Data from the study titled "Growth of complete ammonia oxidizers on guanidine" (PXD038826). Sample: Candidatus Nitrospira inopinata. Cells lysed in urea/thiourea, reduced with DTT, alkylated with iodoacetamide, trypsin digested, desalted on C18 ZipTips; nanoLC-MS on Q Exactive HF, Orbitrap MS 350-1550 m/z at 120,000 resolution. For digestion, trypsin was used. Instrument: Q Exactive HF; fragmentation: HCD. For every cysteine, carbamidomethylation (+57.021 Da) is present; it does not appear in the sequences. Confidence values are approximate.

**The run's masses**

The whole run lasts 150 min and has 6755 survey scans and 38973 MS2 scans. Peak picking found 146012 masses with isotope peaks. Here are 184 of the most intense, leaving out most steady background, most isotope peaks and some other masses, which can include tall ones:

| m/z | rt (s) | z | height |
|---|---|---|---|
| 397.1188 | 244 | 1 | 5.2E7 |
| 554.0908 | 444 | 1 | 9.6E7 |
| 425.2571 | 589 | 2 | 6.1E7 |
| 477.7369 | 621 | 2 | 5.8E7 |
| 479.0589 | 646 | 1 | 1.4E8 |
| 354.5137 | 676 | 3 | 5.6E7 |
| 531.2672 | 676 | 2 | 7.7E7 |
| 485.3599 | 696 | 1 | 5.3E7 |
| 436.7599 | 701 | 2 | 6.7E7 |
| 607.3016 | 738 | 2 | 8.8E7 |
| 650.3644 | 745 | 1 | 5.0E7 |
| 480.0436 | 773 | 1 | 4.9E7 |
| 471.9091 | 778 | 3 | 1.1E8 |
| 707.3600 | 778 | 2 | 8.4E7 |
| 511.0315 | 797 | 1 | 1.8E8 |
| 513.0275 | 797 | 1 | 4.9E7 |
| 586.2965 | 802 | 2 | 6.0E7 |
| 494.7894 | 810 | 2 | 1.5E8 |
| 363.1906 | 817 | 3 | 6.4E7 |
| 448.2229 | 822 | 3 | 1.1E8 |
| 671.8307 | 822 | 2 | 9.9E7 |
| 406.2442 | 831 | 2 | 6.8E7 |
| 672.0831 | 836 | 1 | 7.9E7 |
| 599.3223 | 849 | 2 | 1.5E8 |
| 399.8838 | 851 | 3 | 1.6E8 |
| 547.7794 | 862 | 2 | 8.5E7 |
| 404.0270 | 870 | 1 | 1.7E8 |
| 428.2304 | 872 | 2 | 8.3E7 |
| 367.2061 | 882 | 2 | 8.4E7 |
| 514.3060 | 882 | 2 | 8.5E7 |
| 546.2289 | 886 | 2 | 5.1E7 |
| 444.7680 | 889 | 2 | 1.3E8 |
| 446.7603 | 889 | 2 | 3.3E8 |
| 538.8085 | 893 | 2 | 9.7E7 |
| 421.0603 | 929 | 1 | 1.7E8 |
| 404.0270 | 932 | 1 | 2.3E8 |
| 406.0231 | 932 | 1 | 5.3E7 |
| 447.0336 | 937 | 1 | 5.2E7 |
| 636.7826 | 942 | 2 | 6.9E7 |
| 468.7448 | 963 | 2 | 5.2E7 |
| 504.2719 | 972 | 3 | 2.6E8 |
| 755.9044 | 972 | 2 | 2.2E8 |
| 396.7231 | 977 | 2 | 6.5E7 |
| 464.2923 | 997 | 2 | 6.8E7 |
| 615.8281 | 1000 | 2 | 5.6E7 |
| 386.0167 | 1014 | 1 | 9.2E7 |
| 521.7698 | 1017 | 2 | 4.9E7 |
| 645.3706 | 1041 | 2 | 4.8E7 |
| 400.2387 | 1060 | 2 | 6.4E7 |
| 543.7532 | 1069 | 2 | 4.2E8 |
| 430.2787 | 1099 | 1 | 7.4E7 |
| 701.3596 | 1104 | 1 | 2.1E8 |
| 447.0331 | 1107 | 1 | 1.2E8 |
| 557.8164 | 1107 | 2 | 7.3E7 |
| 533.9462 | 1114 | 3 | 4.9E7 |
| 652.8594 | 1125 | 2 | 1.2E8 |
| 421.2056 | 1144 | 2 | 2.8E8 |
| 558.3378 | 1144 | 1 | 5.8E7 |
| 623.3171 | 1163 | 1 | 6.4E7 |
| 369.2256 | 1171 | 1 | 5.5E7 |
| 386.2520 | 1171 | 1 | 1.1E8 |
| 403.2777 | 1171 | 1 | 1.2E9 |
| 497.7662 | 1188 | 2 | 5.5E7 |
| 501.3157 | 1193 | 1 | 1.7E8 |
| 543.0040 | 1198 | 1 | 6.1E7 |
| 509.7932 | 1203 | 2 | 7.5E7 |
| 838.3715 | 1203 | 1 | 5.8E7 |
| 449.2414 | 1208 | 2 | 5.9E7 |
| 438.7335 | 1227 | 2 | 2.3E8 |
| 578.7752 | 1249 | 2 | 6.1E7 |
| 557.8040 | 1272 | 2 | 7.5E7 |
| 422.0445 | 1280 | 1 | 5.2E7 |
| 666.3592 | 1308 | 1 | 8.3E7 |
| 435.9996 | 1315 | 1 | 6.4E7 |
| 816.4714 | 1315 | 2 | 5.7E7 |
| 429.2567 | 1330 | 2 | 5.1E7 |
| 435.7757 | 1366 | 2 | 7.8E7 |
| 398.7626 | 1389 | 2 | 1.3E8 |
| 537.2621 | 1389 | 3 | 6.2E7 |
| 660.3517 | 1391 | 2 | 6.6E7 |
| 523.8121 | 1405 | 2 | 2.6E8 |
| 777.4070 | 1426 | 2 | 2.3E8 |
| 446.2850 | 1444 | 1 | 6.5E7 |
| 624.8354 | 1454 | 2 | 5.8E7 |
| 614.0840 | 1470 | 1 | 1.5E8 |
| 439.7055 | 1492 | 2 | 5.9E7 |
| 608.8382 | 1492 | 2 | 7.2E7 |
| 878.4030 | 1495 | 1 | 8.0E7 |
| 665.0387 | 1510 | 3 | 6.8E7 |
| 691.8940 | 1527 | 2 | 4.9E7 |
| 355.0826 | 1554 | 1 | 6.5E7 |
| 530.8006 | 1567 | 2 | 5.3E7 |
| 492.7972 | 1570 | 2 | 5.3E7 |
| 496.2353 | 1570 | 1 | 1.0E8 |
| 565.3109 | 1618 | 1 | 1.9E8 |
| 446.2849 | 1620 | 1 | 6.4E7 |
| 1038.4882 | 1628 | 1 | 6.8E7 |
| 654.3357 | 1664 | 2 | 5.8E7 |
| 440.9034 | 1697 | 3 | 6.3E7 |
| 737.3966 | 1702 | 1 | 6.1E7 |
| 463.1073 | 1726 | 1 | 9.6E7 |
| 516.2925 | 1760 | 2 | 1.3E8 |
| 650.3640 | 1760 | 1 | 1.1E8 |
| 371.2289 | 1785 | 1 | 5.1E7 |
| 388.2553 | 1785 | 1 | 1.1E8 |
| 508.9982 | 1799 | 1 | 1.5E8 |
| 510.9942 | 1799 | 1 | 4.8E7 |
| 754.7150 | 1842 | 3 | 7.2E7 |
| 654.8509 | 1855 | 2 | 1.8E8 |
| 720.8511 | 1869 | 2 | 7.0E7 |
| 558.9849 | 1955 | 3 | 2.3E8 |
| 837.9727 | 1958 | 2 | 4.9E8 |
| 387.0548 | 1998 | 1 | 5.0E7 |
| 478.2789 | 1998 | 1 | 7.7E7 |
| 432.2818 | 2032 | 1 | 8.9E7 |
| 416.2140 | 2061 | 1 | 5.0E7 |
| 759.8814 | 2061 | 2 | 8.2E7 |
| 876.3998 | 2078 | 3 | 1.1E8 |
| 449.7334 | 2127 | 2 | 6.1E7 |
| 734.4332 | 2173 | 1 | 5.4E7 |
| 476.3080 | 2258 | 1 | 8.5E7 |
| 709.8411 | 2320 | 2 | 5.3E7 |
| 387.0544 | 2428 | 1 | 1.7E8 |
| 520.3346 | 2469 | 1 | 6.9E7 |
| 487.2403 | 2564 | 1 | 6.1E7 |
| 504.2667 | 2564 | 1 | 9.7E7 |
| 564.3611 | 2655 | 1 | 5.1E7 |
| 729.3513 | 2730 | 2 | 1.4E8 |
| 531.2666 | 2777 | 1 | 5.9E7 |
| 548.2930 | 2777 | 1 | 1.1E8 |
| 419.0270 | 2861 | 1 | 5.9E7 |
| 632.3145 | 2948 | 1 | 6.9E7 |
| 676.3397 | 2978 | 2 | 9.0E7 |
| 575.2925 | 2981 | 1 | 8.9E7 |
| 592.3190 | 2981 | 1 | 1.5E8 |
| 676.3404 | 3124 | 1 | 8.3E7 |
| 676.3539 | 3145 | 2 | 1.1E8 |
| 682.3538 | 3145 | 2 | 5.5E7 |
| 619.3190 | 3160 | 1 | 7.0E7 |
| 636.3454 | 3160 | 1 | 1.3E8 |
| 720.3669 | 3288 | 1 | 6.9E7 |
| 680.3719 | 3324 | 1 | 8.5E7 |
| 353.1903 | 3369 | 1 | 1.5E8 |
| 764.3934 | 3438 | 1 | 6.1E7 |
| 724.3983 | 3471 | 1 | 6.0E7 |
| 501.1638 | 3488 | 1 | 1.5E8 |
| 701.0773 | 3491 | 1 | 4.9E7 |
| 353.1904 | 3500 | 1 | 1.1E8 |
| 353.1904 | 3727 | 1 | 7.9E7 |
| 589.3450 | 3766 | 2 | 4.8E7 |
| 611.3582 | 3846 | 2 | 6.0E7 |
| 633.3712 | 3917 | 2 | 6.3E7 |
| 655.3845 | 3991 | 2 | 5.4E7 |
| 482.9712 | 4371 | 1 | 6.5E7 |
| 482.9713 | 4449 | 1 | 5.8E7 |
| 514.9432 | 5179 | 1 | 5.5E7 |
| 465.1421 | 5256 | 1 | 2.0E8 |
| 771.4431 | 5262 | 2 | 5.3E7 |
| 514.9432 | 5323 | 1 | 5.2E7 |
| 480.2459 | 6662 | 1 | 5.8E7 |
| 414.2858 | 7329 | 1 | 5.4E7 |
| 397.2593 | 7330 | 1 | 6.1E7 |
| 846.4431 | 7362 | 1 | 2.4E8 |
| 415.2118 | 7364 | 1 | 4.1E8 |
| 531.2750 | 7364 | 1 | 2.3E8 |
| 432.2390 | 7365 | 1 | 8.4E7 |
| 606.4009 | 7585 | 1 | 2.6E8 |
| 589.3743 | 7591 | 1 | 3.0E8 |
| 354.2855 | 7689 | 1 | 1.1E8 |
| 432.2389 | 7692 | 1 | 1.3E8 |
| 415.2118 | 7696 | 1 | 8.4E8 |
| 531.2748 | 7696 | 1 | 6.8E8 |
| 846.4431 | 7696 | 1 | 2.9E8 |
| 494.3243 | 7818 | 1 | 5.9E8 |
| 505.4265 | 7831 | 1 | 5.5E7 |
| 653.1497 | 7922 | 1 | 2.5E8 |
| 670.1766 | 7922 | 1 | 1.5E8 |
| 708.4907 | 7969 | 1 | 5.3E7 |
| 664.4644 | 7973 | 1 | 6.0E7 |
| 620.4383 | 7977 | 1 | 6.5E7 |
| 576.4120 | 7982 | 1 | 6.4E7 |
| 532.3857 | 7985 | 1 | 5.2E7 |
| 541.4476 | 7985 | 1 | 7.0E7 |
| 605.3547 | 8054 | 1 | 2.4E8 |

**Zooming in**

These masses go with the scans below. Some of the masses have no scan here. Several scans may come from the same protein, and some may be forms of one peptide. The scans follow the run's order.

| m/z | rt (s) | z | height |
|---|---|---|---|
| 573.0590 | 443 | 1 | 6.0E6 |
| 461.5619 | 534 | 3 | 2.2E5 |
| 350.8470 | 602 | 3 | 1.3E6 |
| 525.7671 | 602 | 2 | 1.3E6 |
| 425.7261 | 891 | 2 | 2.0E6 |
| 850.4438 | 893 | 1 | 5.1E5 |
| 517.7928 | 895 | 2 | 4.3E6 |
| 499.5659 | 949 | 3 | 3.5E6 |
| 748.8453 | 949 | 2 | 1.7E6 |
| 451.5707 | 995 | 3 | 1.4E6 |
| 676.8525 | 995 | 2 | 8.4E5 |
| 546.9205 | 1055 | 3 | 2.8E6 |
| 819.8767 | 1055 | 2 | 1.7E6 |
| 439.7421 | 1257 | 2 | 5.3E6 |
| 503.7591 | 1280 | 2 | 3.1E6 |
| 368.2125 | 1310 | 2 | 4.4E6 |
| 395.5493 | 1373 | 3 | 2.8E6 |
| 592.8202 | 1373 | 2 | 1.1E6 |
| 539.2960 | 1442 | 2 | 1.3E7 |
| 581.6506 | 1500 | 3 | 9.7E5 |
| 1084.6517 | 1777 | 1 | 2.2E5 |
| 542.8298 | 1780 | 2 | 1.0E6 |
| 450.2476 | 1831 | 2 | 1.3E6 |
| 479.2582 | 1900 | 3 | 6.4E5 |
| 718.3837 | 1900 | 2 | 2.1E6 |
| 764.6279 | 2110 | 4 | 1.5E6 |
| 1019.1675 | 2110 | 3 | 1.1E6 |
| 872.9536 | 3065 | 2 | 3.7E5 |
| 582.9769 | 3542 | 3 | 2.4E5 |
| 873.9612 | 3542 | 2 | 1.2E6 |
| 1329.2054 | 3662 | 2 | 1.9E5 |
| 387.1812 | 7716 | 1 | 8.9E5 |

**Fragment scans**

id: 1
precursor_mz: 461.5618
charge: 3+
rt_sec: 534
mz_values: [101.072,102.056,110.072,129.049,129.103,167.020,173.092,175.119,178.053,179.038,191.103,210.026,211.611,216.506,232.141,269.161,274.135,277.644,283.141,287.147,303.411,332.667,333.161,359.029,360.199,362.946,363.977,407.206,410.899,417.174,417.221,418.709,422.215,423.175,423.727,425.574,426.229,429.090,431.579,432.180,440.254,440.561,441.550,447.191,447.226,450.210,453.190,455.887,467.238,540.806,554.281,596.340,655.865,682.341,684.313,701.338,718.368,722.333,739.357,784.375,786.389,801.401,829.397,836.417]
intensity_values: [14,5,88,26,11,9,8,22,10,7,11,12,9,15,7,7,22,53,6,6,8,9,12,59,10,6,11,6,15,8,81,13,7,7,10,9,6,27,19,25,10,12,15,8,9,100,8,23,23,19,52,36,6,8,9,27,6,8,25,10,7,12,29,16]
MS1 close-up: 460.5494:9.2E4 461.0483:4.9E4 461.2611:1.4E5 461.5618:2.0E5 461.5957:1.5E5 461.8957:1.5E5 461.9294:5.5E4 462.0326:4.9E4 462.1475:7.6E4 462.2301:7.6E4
Plausible peptides:
1. [Carbamyl]-RSYPPGQHGQGR, highly likely
Explained peaks: 175.119 is y1 +R, 232.141 is y2 +G, 360.199 is y3 +Q, 417.221 is y4 +G, 554.281 is y5 +H, 277.644 is y5++, 682.341 is y6 +Q, 739.357 is y7 +G, 836.417 is y8 +P, 418.709 is y8++, 467.238 is y9++ +P, 287.147 is b2 +[Carbamyl]-RS, 450.210 is b3 +Y, 274.135 is b4++ +P, 701.338 is b6 +PG, 829.397 is b7 +Q, 333.161 is y6-NH3++, 722.333 is y7-NH3, 684.313 is b6-NH3, 422.215 is a3, 801.401 is a7, 455.887 is precursor-NH3+++, 283.141 is int PGQ, 101.072 is immonium Q, 110.072 is immonium H

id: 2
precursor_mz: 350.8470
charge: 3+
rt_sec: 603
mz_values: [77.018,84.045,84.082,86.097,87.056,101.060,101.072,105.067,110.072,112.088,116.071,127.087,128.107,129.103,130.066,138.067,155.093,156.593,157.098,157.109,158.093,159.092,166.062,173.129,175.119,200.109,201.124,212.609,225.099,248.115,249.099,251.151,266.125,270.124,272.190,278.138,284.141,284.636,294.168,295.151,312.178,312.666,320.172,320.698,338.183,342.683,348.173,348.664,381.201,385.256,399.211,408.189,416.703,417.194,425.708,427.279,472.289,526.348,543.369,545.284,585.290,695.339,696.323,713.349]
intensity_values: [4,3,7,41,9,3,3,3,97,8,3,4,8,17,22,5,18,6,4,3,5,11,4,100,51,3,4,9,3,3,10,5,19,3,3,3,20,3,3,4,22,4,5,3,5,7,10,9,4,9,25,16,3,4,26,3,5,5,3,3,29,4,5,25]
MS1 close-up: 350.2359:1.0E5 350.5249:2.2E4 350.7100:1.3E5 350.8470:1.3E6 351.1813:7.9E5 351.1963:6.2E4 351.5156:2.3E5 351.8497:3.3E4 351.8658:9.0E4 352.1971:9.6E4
Plausible peptides:
1. SIHQWSHR, almost certain
Explained peaks: 175.119 is y1 +R, 312.178 is y2 +H, 156.593 is y2++, 399.211 is y3 +S, 200.109 is y3++, 585.290 is y4 +W, 713.349 is y5 +Q, 425.708 is y6++ +H, 201.124 is b2 +SI, 338.183 is b3 +H, 157.109 is y1-H2O, 158.093 is y1-NH3, 294.168 is y2-H2O, 295.151 is y2-NH3, 381.201 is y3-H2O, 284.141 is y4-H2O++, 284.636 is y4-NH3++, 695.339 is y5-H2O, 696.323 is y5-NH3, 348.173 is y5-H2O++, 348.664 is y5-NH3++, 416.703 is y6-H2O++, 417.194 is y6-NH3++, 320.172 is b3-H2O, 173.129 is a2, 225.099 is int SH, 251.151 is int IH, 266.125 is int HQ, 84.045 is immonium Q-NH3, 86.097 is immonium L/I, 101.072 is immonium Q, 110.072 is immonium H, 112.088 is immonium R-NH3, 159.092 is immonium W

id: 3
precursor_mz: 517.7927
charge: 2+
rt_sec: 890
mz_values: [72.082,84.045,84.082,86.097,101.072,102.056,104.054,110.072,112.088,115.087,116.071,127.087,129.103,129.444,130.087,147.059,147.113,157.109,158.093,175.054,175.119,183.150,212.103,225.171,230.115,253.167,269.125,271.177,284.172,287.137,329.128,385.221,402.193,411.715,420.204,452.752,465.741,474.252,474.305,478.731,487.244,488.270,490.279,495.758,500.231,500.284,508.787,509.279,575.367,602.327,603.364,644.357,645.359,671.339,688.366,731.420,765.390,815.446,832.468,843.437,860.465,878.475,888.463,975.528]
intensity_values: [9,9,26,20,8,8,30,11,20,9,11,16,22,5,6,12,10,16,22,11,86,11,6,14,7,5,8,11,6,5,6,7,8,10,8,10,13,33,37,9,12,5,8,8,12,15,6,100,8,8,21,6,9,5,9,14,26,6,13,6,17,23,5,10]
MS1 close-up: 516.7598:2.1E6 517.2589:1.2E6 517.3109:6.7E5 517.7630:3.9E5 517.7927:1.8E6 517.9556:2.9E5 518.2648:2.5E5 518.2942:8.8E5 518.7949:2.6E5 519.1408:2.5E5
Plausible peptides:
1. RIYGLQER, almost certain
Explained peaks: 175.119 is y1 +R, 602.327 is y5, 765.390 is y6 +Y, 878.475 is y7 +I, 490.279 is b4, 603.364 is b5 +L, 731.420 is b6 +Q, 860.465 is b7 +E, 157.109 is y1-H2O, 158.093 is y1-NH3, 287.137 is y2-NH3, 253.167 is b2-NH3, 843.437 is b7-NH3, 575.367 is a5, 832.468 is a7, 508.787 is precursor-H2O++, 509.279 is precursor-NH3++, 84.045 is immonium E-H2O, 86.097 is immonium L/I, 101.072 is immonium Q, 102.056 is immonium E, 112.088 is immonium R-NH3

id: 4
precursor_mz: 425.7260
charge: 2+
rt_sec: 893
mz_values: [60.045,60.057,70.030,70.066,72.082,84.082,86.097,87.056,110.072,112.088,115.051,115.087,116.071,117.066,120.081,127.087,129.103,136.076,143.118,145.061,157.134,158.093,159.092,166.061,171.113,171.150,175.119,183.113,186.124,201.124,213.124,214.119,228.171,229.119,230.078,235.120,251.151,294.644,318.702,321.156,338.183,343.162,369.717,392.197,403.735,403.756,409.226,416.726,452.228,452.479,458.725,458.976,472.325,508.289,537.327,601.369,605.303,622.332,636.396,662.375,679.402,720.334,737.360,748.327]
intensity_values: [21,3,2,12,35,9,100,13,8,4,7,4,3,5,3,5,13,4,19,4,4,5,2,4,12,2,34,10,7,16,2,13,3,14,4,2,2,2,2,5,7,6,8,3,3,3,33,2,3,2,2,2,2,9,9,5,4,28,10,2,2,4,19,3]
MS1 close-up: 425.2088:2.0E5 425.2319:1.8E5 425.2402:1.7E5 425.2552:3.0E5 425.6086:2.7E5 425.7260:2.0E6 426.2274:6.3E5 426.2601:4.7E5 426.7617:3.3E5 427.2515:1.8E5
Plausible peptides:
1. LDNVAYR, almost certain
Explained peaks: 175.119 is y1 +R, 338.183 is y2 +Y, 508.289 is y4 +VA, 622.332 is y5 +N, 737.360 is y6 +D, 229.119 is b2 +LD, 343.162 is b3 +N, 158.093 is y1-NH3, 321.156 is y2-NH3, 392.197 is y3-NH3, 605.303 is y5-NH3, 720.334 is y6-NH3, 201.124 is a2, 143.118 is int VA-CO, 171.113 is int VA, 186.124 is int NV-CO, 214.119 is int NV, 230.078 is int DN, 72.082 is immonium V, 86.097 is immonium L/I, 87.056 is immonium N, 112.088 is immonium R-NH3, 136.076 is immonium Y

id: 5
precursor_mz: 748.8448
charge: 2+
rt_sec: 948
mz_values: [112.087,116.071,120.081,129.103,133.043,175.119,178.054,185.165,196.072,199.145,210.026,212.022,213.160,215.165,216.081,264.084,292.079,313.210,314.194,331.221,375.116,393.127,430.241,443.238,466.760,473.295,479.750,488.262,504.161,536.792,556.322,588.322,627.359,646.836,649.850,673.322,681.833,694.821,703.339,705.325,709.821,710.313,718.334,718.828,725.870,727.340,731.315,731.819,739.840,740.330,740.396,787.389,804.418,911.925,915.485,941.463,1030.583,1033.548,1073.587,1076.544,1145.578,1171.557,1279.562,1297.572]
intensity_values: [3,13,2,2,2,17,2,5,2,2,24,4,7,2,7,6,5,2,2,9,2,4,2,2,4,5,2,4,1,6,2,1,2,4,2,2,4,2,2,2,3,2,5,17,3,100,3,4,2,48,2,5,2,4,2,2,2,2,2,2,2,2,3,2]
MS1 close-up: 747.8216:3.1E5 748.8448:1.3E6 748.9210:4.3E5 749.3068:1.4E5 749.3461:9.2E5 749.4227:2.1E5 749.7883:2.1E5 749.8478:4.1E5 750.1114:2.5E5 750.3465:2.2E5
Plausible peptides:
1. CMTEK[Carbamyl]CAIERR, more likely than not
Explained peaks: 175.119 is y1 +R, 331.221 is y2 +R, 804.418 is y6, 488.262 is y7++ +K[Carbamyl], 292.079 is b2 +CM, 393.127 is b3 +T, 313.210 is y2-H2O, 314.194 is y2-NH3, 443.238 is y3-NH3, 556.322 is y4-NH3, 627.359 is y5-NH3, 787.389 is y6-NH3, 479.750 is y7-NH3++, 375.116 is b3-H2O, 504.161 is b4-H2O, 133.043 is a1, 264.084 is a2, 739.840 is precursor-H2O++, 740.330 is precursor-NH3++, 112.087 is immonium R-NH3

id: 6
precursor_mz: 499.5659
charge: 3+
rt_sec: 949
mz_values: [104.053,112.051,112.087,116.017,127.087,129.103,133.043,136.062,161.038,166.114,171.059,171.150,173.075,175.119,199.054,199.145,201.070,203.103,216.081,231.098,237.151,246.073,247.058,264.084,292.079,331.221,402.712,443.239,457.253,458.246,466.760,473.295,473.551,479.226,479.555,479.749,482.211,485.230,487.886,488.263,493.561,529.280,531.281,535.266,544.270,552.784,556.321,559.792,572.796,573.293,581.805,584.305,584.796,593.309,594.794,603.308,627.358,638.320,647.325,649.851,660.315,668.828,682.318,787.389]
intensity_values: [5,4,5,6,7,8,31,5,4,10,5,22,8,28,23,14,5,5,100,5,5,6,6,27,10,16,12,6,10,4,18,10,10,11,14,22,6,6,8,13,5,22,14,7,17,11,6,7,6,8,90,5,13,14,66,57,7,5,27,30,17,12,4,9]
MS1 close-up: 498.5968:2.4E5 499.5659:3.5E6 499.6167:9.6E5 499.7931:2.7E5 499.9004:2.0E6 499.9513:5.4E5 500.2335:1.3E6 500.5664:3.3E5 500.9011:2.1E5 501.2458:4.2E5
Plausible peptides:
1. CMTEK[Carbamyl]CAIERR, highly likely
Explained peaks: 175.119 is y1 +R, 331.221 is y2 +R, 166.114 is y2++, 402.712 is y6++, 488.263 is y7++ +K[Carbamyl], 552.784 is y8++ +E, 603.308 is y9++ +T, 668.828 is y10++ +M, 292.079 is b2 +CM, 443.239 is y3-NH3, 556.321 is y4-NH3, 627.358 is y5-NH3, 787.389 is y6-NH3, 479.749 is y7-NH3++, 544.270 is y8-NH3++, 594.794 is y9-NH3++, 660.315 is y10-NH3++, 133.043 is a1, 264.084 is a2, 493.561 is precursor-H2O+++, 104.053 is immonium M, 112.087 is immonium R-NH3

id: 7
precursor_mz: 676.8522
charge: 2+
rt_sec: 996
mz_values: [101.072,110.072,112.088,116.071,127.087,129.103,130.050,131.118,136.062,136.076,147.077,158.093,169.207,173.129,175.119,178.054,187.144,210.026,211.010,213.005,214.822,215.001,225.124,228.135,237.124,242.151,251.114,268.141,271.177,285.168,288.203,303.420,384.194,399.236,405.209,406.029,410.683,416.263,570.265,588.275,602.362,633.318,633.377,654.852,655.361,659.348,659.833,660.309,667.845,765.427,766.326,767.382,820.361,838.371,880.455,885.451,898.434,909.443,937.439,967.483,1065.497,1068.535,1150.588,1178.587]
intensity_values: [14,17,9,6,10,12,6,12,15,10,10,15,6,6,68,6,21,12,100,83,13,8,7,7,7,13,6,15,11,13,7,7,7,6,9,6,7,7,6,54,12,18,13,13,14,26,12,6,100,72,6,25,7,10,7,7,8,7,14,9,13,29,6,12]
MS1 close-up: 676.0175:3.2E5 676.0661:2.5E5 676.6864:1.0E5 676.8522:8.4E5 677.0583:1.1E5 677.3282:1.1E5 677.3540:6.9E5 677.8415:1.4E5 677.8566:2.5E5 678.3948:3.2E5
Plausible peptides:
1. QRTSDYSVQLR, almost certain
Explained peaks: 175.119 is y1 +R, 288.203 is y2 +L, 416.263 is y3 +Q, 602.362 is y5 +SV, 765.427 is y6 +Y, 880.455 is y7 +D, 967.483 is y8 +S, 1068.535 is y9 +T, 285.168 is b2 +QR, 588.275 is b5 +TSD, 838.371 is b7 +YS, 937.439 is b8 +V, 1065.497 is b9 +Q, 1178.587 is b10 +L, 158.093 is y1-NH3, 271.177 is y2-NH3, 399.236 is y3-NH3, 268.141 is b2-NH3, 570.265 is b5-H2O, 820.361 is b7-H2O, 410.683 is b7-H2O++, 101.072 is a1, 909.443 is a8, 1150.588 is a10, 667.845 is precursor-H2O++, 228.135 is int VQ, 242.151 is int QL, 112.088 is immonium R-NH3, 136.076 is immonium Y

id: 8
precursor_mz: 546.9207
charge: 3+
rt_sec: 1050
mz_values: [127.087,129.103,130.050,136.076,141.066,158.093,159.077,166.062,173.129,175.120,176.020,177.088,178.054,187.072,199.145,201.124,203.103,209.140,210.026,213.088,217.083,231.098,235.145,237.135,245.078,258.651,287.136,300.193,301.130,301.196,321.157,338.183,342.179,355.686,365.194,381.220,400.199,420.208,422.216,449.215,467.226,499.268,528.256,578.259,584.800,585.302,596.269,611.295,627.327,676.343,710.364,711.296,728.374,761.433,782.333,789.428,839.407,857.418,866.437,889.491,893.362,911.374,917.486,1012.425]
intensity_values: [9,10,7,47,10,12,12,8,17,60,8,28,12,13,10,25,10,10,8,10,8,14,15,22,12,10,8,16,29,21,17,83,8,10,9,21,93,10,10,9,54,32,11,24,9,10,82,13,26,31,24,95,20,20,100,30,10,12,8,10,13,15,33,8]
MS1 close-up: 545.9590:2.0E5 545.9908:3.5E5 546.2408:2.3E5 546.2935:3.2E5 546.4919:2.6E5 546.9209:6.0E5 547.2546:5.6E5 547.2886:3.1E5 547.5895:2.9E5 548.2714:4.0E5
Plausible peptides:
1. VYHVQTEADEEYR, almost certain
Explained peaks: 175.120 is y1 +R, 338.183 is y2 +Y, 467.226 is y3 +E, 596.269 is y4 +E, 711.296 is y5 +D, 782.333 is y6 +A, 911.374 is y7 +E, 1012.425 is y8 +T, 400.199 is b3 +VYH, 499.268 is b4 +V, 627.327 is b5 +Q, 728.374 is b6 +T, 857.418 is b7 +E, 158.093 is y1-NH3, 321.157 is y2-NH3, 449.215 is y3-H2O, 578.259 is y4-H2O, 893.362 is y7-H2O, 710.364 is b6-H2O, 355.686 is b6-H2O++, 839.407 is b7-H2O, 420.208 is b7-H2O++, 235.145 is a2, 159.077 is int AD-CO, 187.072 is int AD, 203.103 is int TE-CO, 209.140 is int HV-CO, 213.088 is int TE-H2O, 217.083 is int DE-CO, 231.098 is int TE, 237.135 is int HV, 245.078 is int DE, 301.130 is int YH, 365.194 is int HVQ, 528.256 is int YHVQ, 136.076 is immonium Y

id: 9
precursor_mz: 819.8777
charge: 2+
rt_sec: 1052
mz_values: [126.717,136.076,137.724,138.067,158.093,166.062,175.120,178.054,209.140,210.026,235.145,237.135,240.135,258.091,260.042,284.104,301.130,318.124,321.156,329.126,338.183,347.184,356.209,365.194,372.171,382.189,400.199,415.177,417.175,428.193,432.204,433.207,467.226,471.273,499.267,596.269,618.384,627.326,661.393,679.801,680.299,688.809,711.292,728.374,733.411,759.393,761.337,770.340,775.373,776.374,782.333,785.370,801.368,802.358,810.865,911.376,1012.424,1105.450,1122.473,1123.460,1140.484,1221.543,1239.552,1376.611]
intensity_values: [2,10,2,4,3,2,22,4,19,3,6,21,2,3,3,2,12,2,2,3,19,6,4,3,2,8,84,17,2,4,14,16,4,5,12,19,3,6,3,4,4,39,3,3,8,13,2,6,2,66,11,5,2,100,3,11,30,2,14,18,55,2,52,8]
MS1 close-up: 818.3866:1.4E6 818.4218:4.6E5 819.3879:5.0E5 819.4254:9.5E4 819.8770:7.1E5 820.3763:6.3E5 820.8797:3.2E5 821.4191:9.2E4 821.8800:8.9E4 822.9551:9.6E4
Same neutral mass as scan 8, at another charge and at about the same time. Recurring here: that scan's y1, y2, y3, y4, y5, y6, y7 and y8.
Plausible peptides:
1. VYHVQTEADEEYR, almost certain
Explained peaks: 175.120 is y1 +R, 338.183 is y2 +Y, 467.226 is y3 +E, 596.269 is y4 +E, 711.292 is y5 +D, 782.333 is y6 +A, 911.376 is y7 +E, 1012.424 is y8 +T, 1140.484 is y9 +Q, 1239.552 is y10 +V, 1376.611 is y11 +H, 688.809 is y11++, 770.340 is y12++ +Y, 400.199 is b3 +VYH, 499.267 is b4 +V, 627.326 is b5 +Q, 728.374 is b6 +T, 158.093 is y1-NH3, 321.156 is y2-NH3, 1122.473 is y9-H2O, 1123.460 is y9-NH3, 1221.543 is y10-H2O, 679.801 is y11-H2O++, 680.299 is y11-NH3++, 761.337 is y12-H2O++, 382.189 is b3-H2O, 235.145 is a2, 471.273 is a4, 810.865 is precursor-H2O++, 209.140 is int HV-CO, 237.135 is int HV, 301.130 is int YH, 365.194 is int HVQ, 136.076 is immonium Y

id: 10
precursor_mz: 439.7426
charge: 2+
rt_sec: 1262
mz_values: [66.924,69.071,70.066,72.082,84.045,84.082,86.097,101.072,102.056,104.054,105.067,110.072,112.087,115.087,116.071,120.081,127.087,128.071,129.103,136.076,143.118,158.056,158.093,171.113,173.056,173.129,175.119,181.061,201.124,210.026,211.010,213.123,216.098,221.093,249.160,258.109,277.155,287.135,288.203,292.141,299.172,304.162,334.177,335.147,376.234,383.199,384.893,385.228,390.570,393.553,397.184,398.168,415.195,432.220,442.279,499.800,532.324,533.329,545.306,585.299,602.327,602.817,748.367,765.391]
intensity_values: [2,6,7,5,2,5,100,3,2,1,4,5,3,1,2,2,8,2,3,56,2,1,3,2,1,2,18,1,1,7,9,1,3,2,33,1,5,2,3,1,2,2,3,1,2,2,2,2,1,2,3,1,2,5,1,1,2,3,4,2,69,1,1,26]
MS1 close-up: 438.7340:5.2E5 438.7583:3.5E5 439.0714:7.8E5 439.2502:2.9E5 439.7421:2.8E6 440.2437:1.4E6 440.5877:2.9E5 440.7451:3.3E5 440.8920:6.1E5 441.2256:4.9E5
Relative to scan 3, this peptide measures about 156.10 Da lighter. Shared peaks include scan 3's y1, y5 and y6. Shifted by that mass: that scan's b4 to 334.177 (b3 here).
Plausible peptides:
1. IYGLQER, almost certain
Explained peaks: 175.119 is y1 +R, 304.162 is y2 +E, 432.220 is y3 +Q, 545.306 is y4 +L, 602.327 is y5 +G, 765.391 is y6 +Y, 383.199 is y6++, 277.155 is b2 +IY, 334.177 is b3 +G, 158.093 is y1-NH3, 287.135 is y2-NH3, 415.195 is y3-NH3, 585.299 is y5-NH3, 748.367 is y6-NH3, 249.160 is a2, 143.118 is int GL-CO, 171.113 is int GL, 221.093 is int YG, 258.109 is int QE, 299.172 is int GLQ, 84.045 is immonium E-H2O, 86.097 is immonium L/I, 101.072 is immonium Q, 102.056 is immonium E, 112.087 is immonium R-NH3, 136.076 is immonium Y

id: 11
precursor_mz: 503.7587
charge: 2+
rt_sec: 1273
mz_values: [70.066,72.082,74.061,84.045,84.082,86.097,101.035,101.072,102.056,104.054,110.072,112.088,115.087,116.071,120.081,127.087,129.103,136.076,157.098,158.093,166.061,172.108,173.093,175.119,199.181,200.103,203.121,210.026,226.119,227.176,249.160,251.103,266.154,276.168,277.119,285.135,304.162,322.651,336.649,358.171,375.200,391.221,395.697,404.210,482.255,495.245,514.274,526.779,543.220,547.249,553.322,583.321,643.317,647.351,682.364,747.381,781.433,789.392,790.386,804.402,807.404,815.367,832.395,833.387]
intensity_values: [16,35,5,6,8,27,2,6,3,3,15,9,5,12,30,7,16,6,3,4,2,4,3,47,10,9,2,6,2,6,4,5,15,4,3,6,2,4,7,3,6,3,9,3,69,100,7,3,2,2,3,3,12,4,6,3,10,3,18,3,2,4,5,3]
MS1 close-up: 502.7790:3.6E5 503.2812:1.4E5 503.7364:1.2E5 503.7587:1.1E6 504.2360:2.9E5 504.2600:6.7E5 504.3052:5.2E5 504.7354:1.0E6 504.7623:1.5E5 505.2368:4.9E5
Plausible peptides:
1. [Carbamyl]-GVFERAER, highly likely
Explained peaks: 175.119 is y1 +R, 304.162 is y2 +E, 375.200 is y3 +A, 266.154 is y4++ +R, 807.404 is y6 +FE, 404.210 is y6++, 101.035 is b1 +[Carbamyl]-G, 200.103 is b2 +V, 832.395 is b7, 158.093 is y1-NH3, 358.171 is y3-NH3, 514.274 is y4-NH3, 643.317 is y5-NH3, 790.386 is y6-NH3, 395.697 is y6-NH3++, 815.367 is b7-NH3, 172.108 is a2, 804.402 is a7, 495.245 is precursor-NH3++, 277.119 is int FE, 72.082 is immonium V, 84.045 is immonium E-H2O, 102.056 is immonium E, 112.088 is immonium R-NH3, 120.081 is immonium F

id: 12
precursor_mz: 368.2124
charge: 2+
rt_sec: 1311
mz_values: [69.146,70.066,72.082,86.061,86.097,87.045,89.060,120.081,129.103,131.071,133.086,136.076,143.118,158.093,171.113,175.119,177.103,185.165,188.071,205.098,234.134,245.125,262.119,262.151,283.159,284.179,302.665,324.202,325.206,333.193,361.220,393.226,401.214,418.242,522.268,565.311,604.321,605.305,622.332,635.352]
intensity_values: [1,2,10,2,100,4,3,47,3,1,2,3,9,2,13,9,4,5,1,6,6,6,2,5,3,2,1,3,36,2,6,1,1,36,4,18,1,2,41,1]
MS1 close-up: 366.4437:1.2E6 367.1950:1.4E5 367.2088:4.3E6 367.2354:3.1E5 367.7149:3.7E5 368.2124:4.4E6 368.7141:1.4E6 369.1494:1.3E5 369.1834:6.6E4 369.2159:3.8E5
Plausible peptides:
1. LGFGVSR, almost certain
Explained peaks: 175.119 is y1 +R, 262.151 is y2 +S, 361.220 is y3 +V, 418.242 is y4 +G, 565.311 is y5 +F, 283.159 is y5++, 622.332 is y6 +G, 171.113 is b2 +LG, 158.093 is y1-NH3, 245.125 is y2-NH3, 401.214 is y4-NH3, 604.321 is y6-H2O, 605.305 is y6-NH3, 302.665 is y6-H2O++, 143.118 is a2, 177.103 is int GF-CO, 205.098 is int GF, 262.119 is int GFG, 72.082 is immonium V, 86.097 is immonium L/I, 120.081 is immonium F

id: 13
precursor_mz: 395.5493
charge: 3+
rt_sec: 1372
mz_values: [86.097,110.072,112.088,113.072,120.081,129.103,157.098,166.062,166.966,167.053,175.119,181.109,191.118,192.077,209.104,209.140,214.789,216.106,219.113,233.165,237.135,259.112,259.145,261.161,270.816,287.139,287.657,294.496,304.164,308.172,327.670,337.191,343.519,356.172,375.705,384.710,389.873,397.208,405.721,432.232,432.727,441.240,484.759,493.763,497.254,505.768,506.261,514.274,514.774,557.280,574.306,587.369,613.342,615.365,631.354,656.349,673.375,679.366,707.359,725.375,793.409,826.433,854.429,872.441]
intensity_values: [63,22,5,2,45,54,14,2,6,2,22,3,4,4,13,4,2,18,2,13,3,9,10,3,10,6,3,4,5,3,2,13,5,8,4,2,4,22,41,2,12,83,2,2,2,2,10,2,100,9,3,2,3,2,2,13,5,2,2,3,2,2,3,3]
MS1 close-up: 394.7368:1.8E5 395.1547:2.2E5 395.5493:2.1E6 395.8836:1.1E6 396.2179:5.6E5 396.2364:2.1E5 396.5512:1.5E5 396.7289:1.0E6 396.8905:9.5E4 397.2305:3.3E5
Plausible peptides:
1. [Carbamyl]-LFAHVNRER, highly likely
Explained peaks: 175.119 is y1 +R, 574.306 is y4 +NRE, 287.657 is y4++, 673.375 is y5 +V, 337.191 is y5++, 405.721 is y6++ +H, 270.816 is y6+++, 294.496 is y7+++ +A, 514.774 is y8++ +F, 343.519 is y8+++, 157.098 is b1 +[Carbamyl]-L, 304.164 is b2 +F, 725.375 is b6, 441.240 is b7++ +R, 505.768 is b8++ +E, 287.139 is y2-NH3, 557.280 is y4-NH3, 656.349 is y5-NH3, 793.409 is y6-NH3, 397.208 is y6-NH3++, 506.261 is y8-NH3++, 707.359 is b6-H2O, 432.232 is b7-H2O++, 432.727 is b7-NH3++, 497.254 is b8-NH3++, 129.103 is a1, 389.873 is precursor-NH3+++, 181.109 is int AH-CO, 191.118 is int FA-CO, 209.104 is int AH, 209.140 is int HV-CO, 219.113 is int FA, 237.135 is int HV, 308.172 is int AHV, 356.172 is int FAH, 86.097 is immonium L/I, 110.072 is immonium H, 112.088 is immonium R-NH3, 120.081 is immonium F

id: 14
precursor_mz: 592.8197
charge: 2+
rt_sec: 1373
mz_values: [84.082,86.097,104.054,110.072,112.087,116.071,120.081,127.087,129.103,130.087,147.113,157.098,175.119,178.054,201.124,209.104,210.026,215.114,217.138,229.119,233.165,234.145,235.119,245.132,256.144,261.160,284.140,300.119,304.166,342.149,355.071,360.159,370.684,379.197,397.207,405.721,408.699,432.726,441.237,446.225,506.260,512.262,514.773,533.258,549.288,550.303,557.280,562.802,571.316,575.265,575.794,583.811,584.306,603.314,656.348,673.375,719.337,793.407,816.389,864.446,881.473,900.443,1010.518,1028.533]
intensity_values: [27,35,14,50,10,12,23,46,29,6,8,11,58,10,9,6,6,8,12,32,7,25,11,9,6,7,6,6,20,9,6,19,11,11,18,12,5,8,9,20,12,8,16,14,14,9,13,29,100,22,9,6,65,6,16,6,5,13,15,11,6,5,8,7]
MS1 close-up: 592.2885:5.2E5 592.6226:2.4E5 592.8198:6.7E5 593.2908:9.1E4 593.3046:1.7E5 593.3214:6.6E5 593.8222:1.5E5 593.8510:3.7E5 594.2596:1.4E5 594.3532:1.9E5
Same neutral mass as scan 13, in a different charge state and at about the same time. Shared peaks include scan 13's b1, b2, b7++, y1, y5, y6++ and y8++.
Plausible peptides:
1. [Carbamyl]-LFAHVNRER, highly likely
Explained peaks: 175.119 is y1 +R, 673.375 is y5, 405.721 is y6++ +H, 1028.533 is y8 +FA, 514.773 is y8++, 157.098 is b1 +[Carbamyl]-L, 304.166 is b2 +F, 512.262 is b4 +AH, 881.473 is b7 +VNR, 441.237 is b7++, 1010.518 is b8 +E, 557.280 is y4-NH3, 656.348 is y5-NH3, 793.407 is y6-NH3, 397.207 is y6-NH3++, 506.260 is y8-NH3++, 864.446 is b7-NH3, 432.726 is b7-NH3++, 129.103 is a1, 583.811 is precursor-H2O++, 584.306 is precursor-NH3++, 209.104 is int AH, 86.097 is immonium L/I, 110.072 is immonium H, 112.087 is immonium R-NH3, 120.081 is immonium F

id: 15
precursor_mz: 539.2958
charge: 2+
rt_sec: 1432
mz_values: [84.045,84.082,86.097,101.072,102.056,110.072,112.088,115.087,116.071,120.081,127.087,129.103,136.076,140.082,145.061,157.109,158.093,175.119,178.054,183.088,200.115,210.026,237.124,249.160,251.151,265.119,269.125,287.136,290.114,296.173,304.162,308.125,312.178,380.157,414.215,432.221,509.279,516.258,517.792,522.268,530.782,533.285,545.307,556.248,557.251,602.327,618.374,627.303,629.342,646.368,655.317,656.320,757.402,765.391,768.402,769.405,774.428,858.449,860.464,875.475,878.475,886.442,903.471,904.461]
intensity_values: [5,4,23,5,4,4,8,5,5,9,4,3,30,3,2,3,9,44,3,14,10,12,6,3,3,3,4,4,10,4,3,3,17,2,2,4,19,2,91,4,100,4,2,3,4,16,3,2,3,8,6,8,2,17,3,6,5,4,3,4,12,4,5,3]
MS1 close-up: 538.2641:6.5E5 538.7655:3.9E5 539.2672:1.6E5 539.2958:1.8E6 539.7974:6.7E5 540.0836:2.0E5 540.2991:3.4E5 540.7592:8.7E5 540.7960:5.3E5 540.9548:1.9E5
Compared with scan 3, this peptide measures about 43.01 Da heavier. Recurring here: that scan's y1, y5, y6 and y7. Shifted by that mass: that scan's b4 to 533.285, b5 to 646.368, b6 to 774.428, b7 to 903.471.
Plausible peptides:
1. [Carbamyl]-RIYGLQER, highly likely
Explained peaks: 175.119 is y1 +R, 304.162 is y2 +E, 432.221 is y3 +Q, 545.307 is y4 +L, 602.327 is y5 +G, 765.391 is y6 +Y, 878.475 is y7 +I, 200.115 is b1 +[Carbamyl]-R, 533.285 is b4 +IYG, 646.368 is b5 +L, 774.428 is b6 +Q, 903.471 is b7 +E, 157.109 is y1-H2O, 158.093 is y1-NH3, 287.136 is y2-NH3, 414.215 is y3-H2O, 860.464 is y7-H2O, 296.173 is b2-NH3, 516.258 is b4-NH3, 629.342 is b5-NH3, 757.402 is b6-NH3, 886.442 is b7-NH3, 618.374 is a5, 875.475 is a7, 530.782 is precursor-NH3++, 84.045 is immonium E-H2O, 86.097 is immonium L/I, 101.072 is immonium Q, 102.056 is immonium E, 112.088 is immonium R-NH3, 136.076 is immonium Y

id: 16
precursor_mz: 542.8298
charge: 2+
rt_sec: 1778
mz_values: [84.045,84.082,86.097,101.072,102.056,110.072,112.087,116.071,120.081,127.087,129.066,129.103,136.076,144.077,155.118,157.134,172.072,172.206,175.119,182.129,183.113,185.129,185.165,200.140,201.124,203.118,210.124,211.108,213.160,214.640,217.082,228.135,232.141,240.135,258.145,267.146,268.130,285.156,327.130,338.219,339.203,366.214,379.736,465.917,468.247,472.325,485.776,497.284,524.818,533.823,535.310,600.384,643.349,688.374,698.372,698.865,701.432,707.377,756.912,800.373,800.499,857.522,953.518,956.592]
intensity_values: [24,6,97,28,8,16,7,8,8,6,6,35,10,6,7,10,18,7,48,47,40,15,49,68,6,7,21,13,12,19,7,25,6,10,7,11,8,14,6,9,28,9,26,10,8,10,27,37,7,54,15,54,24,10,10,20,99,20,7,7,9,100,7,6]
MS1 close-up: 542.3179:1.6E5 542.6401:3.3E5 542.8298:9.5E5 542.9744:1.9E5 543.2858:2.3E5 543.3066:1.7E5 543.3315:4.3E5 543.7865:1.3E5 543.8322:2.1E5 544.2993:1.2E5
Plausible peptides:
1. QVGVTGAALLR, almost certain
Explained peaks: 175.119 is y1 +R, 472.325 is y4 +ALL, 600.384 is y6 +GA, 701.432 is y7 +T, 800.499 is y8 +V, 857.522 is y9 +G, 956.592 is y10 +V, 228.135 is b2 +QV, 285.156 is b3 +G, 210.124 is b2-H2O, 211.108 is b2-NH3, 267.146 is b3-H2O, 268.130 is b3-NH3, 366.214 is b4-H2O, 468.247 is b5-NH3, 101.072 is a1, 200.140 is a2, 533.823 is precursor-H2O++, 129.066 is int GA, 157.134 is int AL-CO, 183.113 is int VT-H2O, 185.129 is int AL, 201.124 is int VT, 240.135 is int GVT-H2O, 258.145 is int GVT, 84.045 is immonium Q-NH3, 86.097 is immonium L/I, 112.087 is immonium R-NH3

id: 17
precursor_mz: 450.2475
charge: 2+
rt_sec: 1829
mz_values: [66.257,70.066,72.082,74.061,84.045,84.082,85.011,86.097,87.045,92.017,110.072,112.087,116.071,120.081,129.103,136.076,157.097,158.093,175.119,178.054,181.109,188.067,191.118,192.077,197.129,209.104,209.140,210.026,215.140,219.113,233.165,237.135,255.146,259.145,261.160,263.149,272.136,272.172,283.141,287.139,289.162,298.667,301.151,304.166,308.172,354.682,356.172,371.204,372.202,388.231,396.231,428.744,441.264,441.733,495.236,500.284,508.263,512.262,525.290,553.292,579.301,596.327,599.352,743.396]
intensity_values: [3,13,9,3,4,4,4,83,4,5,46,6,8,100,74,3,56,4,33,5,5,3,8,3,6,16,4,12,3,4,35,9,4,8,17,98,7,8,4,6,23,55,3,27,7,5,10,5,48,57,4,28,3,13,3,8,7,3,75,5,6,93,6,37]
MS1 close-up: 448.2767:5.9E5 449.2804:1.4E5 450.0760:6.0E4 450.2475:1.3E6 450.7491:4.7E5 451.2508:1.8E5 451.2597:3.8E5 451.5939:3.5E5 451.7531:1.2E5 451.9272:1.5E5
Against scan 14, the neutral mass is about 285.14 Da lighter. Shared peaks include scan 14's b1, b2, b4 and y1. Shifted by that mass, divided by the ion's charge: that scan's y5 to 388.231 (y3 here), y6++ to 263.149 (y4++ here), y8 to 743.396 (y6 here), y8++ to 372.202 (y6++ here).
Plausible peptides:
1. [Carbamyl]-LFAHVNR, highly likely
Explained peaks: 175.119 is y1 +R, 289.162 is y2 +N, 388.231 is y3 +V, 525.290 is y4 +H, 263.149 is y4++, 596.327 is y5 +A, 298.667 is y5++, 743.396 is y6 +F, 372.202 is y6++, 157.097 is b1 +[Carbamyl]-L, 304.166 is b2 +F, 512.262 is b4 +AH, 158.093 is y1-NH3, 272.136 is y2-NH3, 371.204 is y3-NH3, 508.263 is y4-NH3, 579.301 is y5-NH3, 129.103 is a1, 441.733 is precursor-NH3++, 181.109 is int AH-CO, 191.118 is int FA-CO, 209.104 is int AH, 209.140 is int HV-CO, 219.113 is int FA, 237.135 is int HV, 308.172 is int AHV, 356.172 is int FAH, 72.082 is immonium V, 86.097 is immonium L/I, 110.072 is immonium H, 112.087 is immonium R-NH3, 120.081 is immonium F

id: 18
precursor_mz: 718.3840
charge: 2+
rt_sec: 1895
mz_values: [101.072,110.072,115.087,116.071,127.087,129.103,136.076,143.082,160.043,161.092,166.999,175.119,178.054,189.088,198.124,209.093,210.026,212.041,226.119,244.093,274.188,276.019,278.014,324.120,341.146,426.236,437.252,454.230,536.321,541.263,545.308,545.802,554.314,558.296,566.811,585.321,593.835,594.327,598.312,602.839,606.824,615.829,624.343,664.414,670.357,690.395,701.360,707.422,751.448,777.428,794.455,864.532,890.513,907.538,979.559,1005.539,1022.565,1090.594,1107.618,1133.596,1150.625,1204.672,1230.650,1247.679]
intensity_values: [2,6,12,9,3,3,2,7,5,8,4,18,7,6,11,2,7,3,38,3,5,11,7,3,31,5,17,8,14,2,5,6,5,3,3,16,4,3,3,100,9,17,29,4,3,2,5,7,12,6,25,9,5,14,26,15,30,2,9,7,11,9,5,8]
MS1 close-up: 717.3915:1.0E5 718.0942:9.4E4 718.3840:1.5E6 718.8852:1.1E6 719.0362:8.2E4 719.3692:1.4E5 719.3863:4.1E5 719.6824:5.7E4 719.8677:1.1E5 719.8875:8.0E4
Plausible peptides:
1. STPQDLSK[Carbamyl]VYVR, highly likely
Explained peaks: 175.119 is y1 +R, 274.188 is y2 +V, 437.252 is y3 +Y, 536.321 is y4 +V, 707.422 is y5 +K[Carbamyl], 794.455 is y6 +S, 907.538 is y7 +L, 1022.565 is y8 +D, 1150.625 is y9 +Q, 1247.679 is y10 +P, 624.343 is y10++, 189.088 is b2 +ST, 690.395 is y5-NH3, 777.428 is y6-NH3, 890.513 is y7-NH3, 1005.539 is y8-NH3, 1133.596 is y9-NH3, 566.811 is y9-H2O++, 1230.650 is y10-NH3, 615.829 is y10-NH3++, 161.092 is a2, 341.146 is int PQD, 454.230 is int PQDL, 541.263 is int PQDLS, 101.072 is immonium Q, 136.076 is immonium Y

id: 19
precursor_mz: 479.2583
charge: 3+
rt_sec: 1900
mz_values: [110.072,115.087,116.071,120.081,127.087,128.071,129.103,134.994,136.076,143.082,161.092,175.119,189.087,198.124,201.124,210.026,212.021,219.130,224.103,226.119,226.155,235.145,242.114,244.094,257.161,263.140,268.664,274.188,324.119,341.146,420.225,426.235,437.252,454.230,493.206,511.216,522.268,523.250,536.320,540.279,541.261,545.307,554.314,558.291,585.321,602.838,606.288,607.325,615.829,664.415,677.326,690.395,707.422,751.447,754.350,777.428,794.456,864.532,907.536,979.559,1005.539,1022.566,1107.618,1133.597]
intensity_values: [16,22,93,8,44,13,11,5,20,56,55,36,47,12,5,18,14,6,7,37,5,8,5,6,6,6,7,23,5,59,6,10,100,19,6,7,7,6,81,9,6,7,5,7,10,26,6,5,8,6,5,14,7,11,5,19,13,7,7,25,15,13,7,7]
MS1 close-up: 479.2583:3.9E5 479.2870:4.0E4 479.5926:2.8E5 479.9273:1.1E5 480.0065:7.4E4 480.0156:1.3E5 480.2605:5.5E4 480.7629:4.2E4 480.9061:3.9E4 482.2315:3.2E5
The same neutral mass and time as scan 18, whose b2, y2, y3, y4, y5, y6, y7 and y8 recur. So it is probably the same peptide, although on its own this scan gives no match.
Plausible peptides: no confident match

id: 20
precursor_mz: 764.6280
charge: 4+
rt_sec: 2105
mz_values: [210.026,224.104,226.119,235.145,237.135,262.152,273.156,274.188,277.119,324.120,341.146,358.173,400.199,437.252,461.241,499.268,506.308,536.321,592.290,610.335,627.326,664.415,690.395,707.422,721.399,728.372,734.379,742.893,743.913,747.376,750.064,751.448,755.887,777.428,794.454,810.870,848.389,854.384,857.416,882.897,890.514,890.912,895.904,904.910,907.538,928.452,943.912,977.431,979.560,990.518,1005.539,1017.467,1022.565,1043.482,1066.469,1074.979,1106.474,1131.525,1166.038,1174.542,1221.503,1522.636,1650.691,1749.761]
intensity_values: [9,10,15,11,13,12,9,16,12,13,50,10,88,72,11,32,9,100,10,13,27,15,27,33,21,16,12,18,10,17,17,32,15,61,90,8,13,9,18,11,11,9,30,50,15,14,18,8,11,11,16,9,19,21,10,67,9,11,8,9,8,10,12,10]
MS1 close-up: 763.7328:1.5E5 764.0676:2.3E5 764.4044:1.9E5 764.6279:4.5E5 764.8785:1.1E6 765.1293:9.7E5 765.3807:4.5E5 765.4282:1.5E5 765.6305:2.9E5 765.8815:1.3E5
Against scan 18, this peptide measures about 1619.73 Da heavier. Shared peaks include that scan's y2, y3, y4, y5, y6, y7 and y8.
Plausible peptides:
1. VYHVQTEADEEYRSTPQDLSK[Carbamyl]VYVR, highly likely
Explained peaks: 274.188 is y2 +VR, 437.252 is y3 +Y, 536.321 is y4 +V, 707.422 is y5 +K[Carbamyl], 794.454 is y6 +S, 907.538 is y7 +L, 1022.565 is y8 +D, 400.199 is b3 +VYH, 499.268 is b4 +V, 627.326 is b5 +Q, 728.372 is b6 +T, 857.416 is b7 +E, 928.452 is b8 +A, 1043.482 is b9 +D, 810.870 is b13++, 854.384 is b14++ +S, 904.910 is b15++ +T, 1017.467 is b17++ +PQ, 1074.979 is b18++ +D, 1131.525 is b19++ +L, 690.395 is y5-NH3, 777.428 is y6-NH3, 890.514 is y7-NH3, 1005.539 is y8-NH3, 895.904 is b15-H2O++, 1066.469 is b18-NH3++, 1166.038 is b20-H2O++, 235.145 is a2, 226.119 is int PQ, 237.135 is int HV, 341.146 is int PQD

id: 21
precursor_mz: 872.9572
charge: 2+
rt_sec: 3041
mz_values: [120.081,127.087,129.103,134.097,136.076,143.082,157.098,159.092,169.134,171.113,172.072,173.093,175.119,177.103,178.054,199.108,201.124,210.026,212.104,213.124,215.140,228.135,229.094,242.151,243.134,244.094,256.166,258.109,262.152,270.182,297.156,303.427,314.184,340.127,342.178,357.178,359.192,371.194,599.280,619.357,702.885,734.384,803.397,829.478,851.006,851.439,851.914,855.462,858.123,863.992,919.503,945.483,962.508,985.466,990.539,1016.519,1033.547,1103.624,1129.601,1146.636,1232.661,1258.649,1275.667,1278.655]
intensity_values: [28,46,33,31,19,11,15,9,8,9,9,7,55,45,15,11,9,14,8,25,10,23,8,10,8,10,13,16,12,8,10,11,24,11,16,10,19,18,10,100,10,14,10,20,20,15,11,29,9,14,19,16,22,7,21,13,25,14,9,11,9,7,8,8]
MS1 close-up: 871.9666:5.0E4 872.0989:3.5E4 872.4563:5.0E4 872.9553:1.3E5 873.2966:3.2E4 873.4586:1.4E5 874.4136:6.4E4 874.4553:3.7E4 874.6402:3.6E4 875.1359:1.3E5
Plausible peptides:
1. GGGGLQELAGK[Carbamyl]DPFISR, highly likely
Explained peaks: 175.119 is y1 +R, 262.152 is y2 +S, 619.357 is y5 +PFI, 734.384 is y6 +D, 962.508 is y8 +GK[Carbamyl], 1033.547 is y9 +A, 1146.636 is y10 +L, 1275.667 is y11 +E, 172.072 is b3 +GGG, 229.094 is b4 +G, 342.178 is b5 +L, 599.280 is b7 +QE, 945.483 is y8-NH3, 1016.519 is y9-NH3, 1129.601 is y10-NH3, 1258.649 is y11-NH3, 314.184 is a5, 228.135 is int GGL, 242.151 is int LAG, 371.194 is int LQE, 120.081 is immonium F

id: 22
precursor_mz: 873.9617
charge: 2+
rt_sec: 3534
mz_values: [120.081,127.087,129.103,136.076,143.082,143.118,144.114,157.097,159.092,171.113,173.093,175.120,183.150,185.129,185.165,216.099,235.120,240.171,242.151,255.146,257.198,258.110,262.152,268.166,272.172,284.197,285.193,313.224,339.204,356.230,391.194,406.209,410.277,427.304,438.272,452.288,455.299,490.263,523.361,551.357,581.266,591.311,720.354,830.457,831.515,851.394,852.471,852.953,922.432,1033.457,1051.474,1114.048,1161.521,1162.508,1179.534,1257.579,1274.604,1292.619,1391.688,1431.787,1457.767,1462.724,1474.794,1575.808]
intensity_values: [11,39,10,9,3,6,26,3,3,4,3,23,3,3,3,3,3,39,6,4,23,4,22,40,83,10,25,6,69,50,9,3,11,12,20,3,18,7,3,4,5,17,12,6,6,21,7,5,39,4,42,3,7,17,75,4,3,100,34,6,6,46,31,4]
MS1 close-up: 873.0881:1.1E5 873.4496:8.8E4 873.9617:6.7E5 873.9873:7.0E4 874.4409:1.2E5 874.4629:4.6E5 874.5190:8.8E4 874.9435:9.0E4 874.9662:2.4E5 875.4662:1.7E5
Plausible peptides:
1. K[Carbamyl]LAVIQEAMETVESR, highly likely
Explained peaks: 175.120 is y1 +R, 262.152 is y2 +S, 391.194 is y3 +E, 490.263 is y4 +V, 591.311 is y5 +T, 720.354 is y6 +E, 851.394 is y7 +M, 922.432 is y8 +A, 1051.474 is y9 +E, 1179.534 is y10 +Q, 1292.619 is y11 +I, 1391.688 is y12 +V, 1462.724 is y13 +A, 1575.808 is y14 +L, 285.193 is b2 +K[Carbamyl]L, 356.230 is b3 +A, 455.299 is b4 +V, 1033.457 is y9-H2O, 1161.521 is y10-H2O, 1162.508 is y10-NH3, 581.266 is y10-H2O++, 1274.604 is y11-H2O, 268.166 is b2-NH3, 339.204 is b3-NH3, 438.272 is b4-NH3, 551.357 is b5-NH3, 144.114 is a1, 257.198 is a2, 427.304 is a4, 143.118 is int AV-CO, 171.113 is int AV, 185.129 is int LA, 242.151 is int IQ, 258.110 is int QE, 284.197 is int LAV

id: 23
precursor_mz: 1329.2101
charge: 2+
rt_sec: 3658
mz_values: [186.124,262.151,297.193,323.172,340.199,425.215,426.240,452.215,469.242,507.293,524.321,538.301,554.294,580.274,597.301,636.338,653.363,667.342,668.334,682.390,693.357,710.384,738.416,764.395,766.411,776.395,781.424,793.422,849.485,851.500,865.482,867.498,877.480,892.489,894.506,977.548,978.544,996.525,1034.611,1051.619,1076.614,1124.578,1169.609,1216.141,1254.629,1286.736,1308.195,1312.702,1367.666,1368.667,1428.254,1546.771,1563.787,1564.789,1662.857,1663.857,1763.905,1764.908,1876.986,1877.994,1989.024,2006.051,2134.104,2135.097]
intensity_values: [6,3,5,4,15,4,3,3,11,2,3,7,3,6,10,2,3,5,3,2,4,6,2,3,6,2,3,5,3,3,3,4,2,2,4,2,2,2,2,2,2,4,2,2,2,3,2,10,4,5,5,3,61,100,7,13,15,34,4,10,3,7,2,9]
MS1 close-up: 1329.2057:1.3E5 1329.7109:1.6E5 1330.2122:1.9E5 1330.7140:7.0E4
Plausible peptides:
1. ALPAK[Carbamyl]EQITVPVNEQMVVELYSR, more likely than not
2. [Carbamyl]-ALPAKEQITVPVNEQMVVELYSR, less likely
Localization is not certain.
Explained peaks, assuming the first: 262.151 is y2 +SR, 425.215 is y3 +Y, 538.301 is y4 +L, 667.342 is y5 +E, 766.411 is y6 +V, 865.482 is y7 +V, 996.525 is y8 +M, 1124.578 is y9 +Q, 1367.666 is y11 +NE, 1563.787 is y13 +PV, 1662.857 is y14 +V, 1763.905 is y15 +T, 1876.986 is y16 +I, 2134.104 is y18 +EQ, 524.321 is b5, 653.363 is b6 +E, 781.424 is b7 +Q, 894.506 is b8 +I, 1546.771 is y13-NH3, 507.293 is b5-NH3, 636.338 is b6-NH3, 764.395 is b7-NH3, 877.480 is b8-NH3, 977.548 is b9-H2O, 1076.614 is b10-H2O, 340.199 is int PAK[Carbamyl], 469.242 is int PAK[Carbamyl]E, 597.301 is int PAK[Carbamyl]EQ, 710.384 is int PAK[Carbamyl]EQI, 978.544 is b9-H2O 13C, 1368.667 is y11 13C, 1564.789 is y13 13C, 1663.857 is y14 13C

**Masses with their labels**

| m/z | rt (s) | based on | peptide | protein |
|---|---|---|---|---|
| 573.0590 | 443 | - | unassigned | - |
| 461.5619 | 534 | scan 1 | [Carbamyl]-RSYPPGQHGQGR | rpsD |
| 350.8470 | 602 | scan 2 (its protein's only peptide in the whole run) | SIHQWSHR | zraR (rests on one peptide) |
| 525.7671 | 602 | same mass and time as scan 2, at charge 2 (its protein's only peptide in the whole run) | SIHQWSHR | zraR (rests on one peptide) |
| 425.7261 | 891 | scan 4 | LDNVAYR | rpsD |
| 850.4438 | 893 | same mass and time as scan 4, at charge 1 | LDNVAYR | rpsD |
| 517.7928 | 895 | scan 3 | RIYGLQER | rpsD |
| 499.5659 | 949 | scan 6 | CMTEK[Carbamyl]CAIERR | rpsD |
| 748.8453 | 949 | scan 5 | CMTEK[Carbamyl]CAIERR (uncertain) | rpsD, if the peptide is right |
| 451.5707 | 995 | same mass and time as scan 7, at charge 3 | QRTSDYSVQLR | rpsD |
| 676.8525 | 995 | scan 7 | QRTSDYSVQLR | rpsD |
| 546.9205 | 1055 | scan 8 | VYHVQTEADEEYR | acrB |
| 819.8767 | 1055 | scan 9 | VYHVQTEADEEYR | acrB |
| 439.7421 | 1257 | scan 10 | IYGLQER | rpsD |
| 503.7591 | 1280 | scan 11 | [Carbamyl]-GVFERAER | rpsD |
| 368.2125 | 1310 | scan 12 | LGFGVSR | rpsD |
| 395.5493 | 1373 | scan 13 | [Carbamyl]-LFAHVNRER | acrB |
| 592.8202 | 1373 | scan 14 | [Carbamyl]-LFAHVNRER | acrB |
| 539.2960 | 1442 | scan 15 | [Carbamyl]-RIYGLQER | rpsD |
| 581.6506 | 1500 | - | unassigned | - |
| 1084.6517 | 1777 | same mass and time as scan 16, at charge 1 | QVGVTGAALLR | rpsD |
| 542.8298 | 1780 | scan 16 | QVGVTGAALLR | rpsD |
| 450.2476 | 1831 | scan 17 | [Carbamyl]-LFAHVNR | acrB |
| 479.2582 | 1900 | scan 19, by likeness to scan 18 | STPQDLSK[Carbamyl]VYVR | acrB |
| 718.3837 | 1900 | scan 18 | STPQDLSK[Carbamyl]VYVR | acrB |
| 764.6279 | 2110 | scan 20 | VYHVQTEADEEYRSTPQDLSK[Carbamyl]VYVR | acrB |
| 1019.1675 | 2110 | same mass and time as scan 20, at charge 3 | VYHVQTEADEEYRSTPQDLSK[Carbamyl]VYVR | acrB |
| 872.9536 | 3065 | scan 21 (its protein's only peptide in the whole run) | GGGGLQELAGK[Carbamyl]DPFISR | purB (rests on one peptide) |
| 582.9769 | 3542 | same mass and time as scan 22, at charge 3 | K[Carbamyl]LAVIQEAMETVESR | rpsD |
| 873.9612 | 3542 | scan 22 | K[Carbamyl]LAVIQEAMETVESR | rpsD |
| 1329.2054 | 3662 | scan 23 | ALPAK[Carbamyl]EQITVPVNEQMVVELYSR (site uncertain) | rpsD |
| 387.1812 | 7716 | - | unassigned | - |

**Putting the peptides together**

- Scans 1, 3, 4, 6, 7, 10, 11, 12, 15, 16, 22 and 23: 11 peptides of Small ribosomal subunit protein uS4 (rpsD, A0A0S4KTV4, Candidatus Nitrospira). These scans cover residues 26-58, 65-72, 76-94, 100-113, 153-167 and 186-208 of its 208 residues. Scan 5 may belong here too.
- Scans 8, 9, 13, 14, 17, 18 and 20: 5 peptides of Multidrug efflux system protein (acrB, A0A0S4KMK0, Candidatus Nitrospira). These scans cover residues 723-731 and 764-788 of its 1049 residues.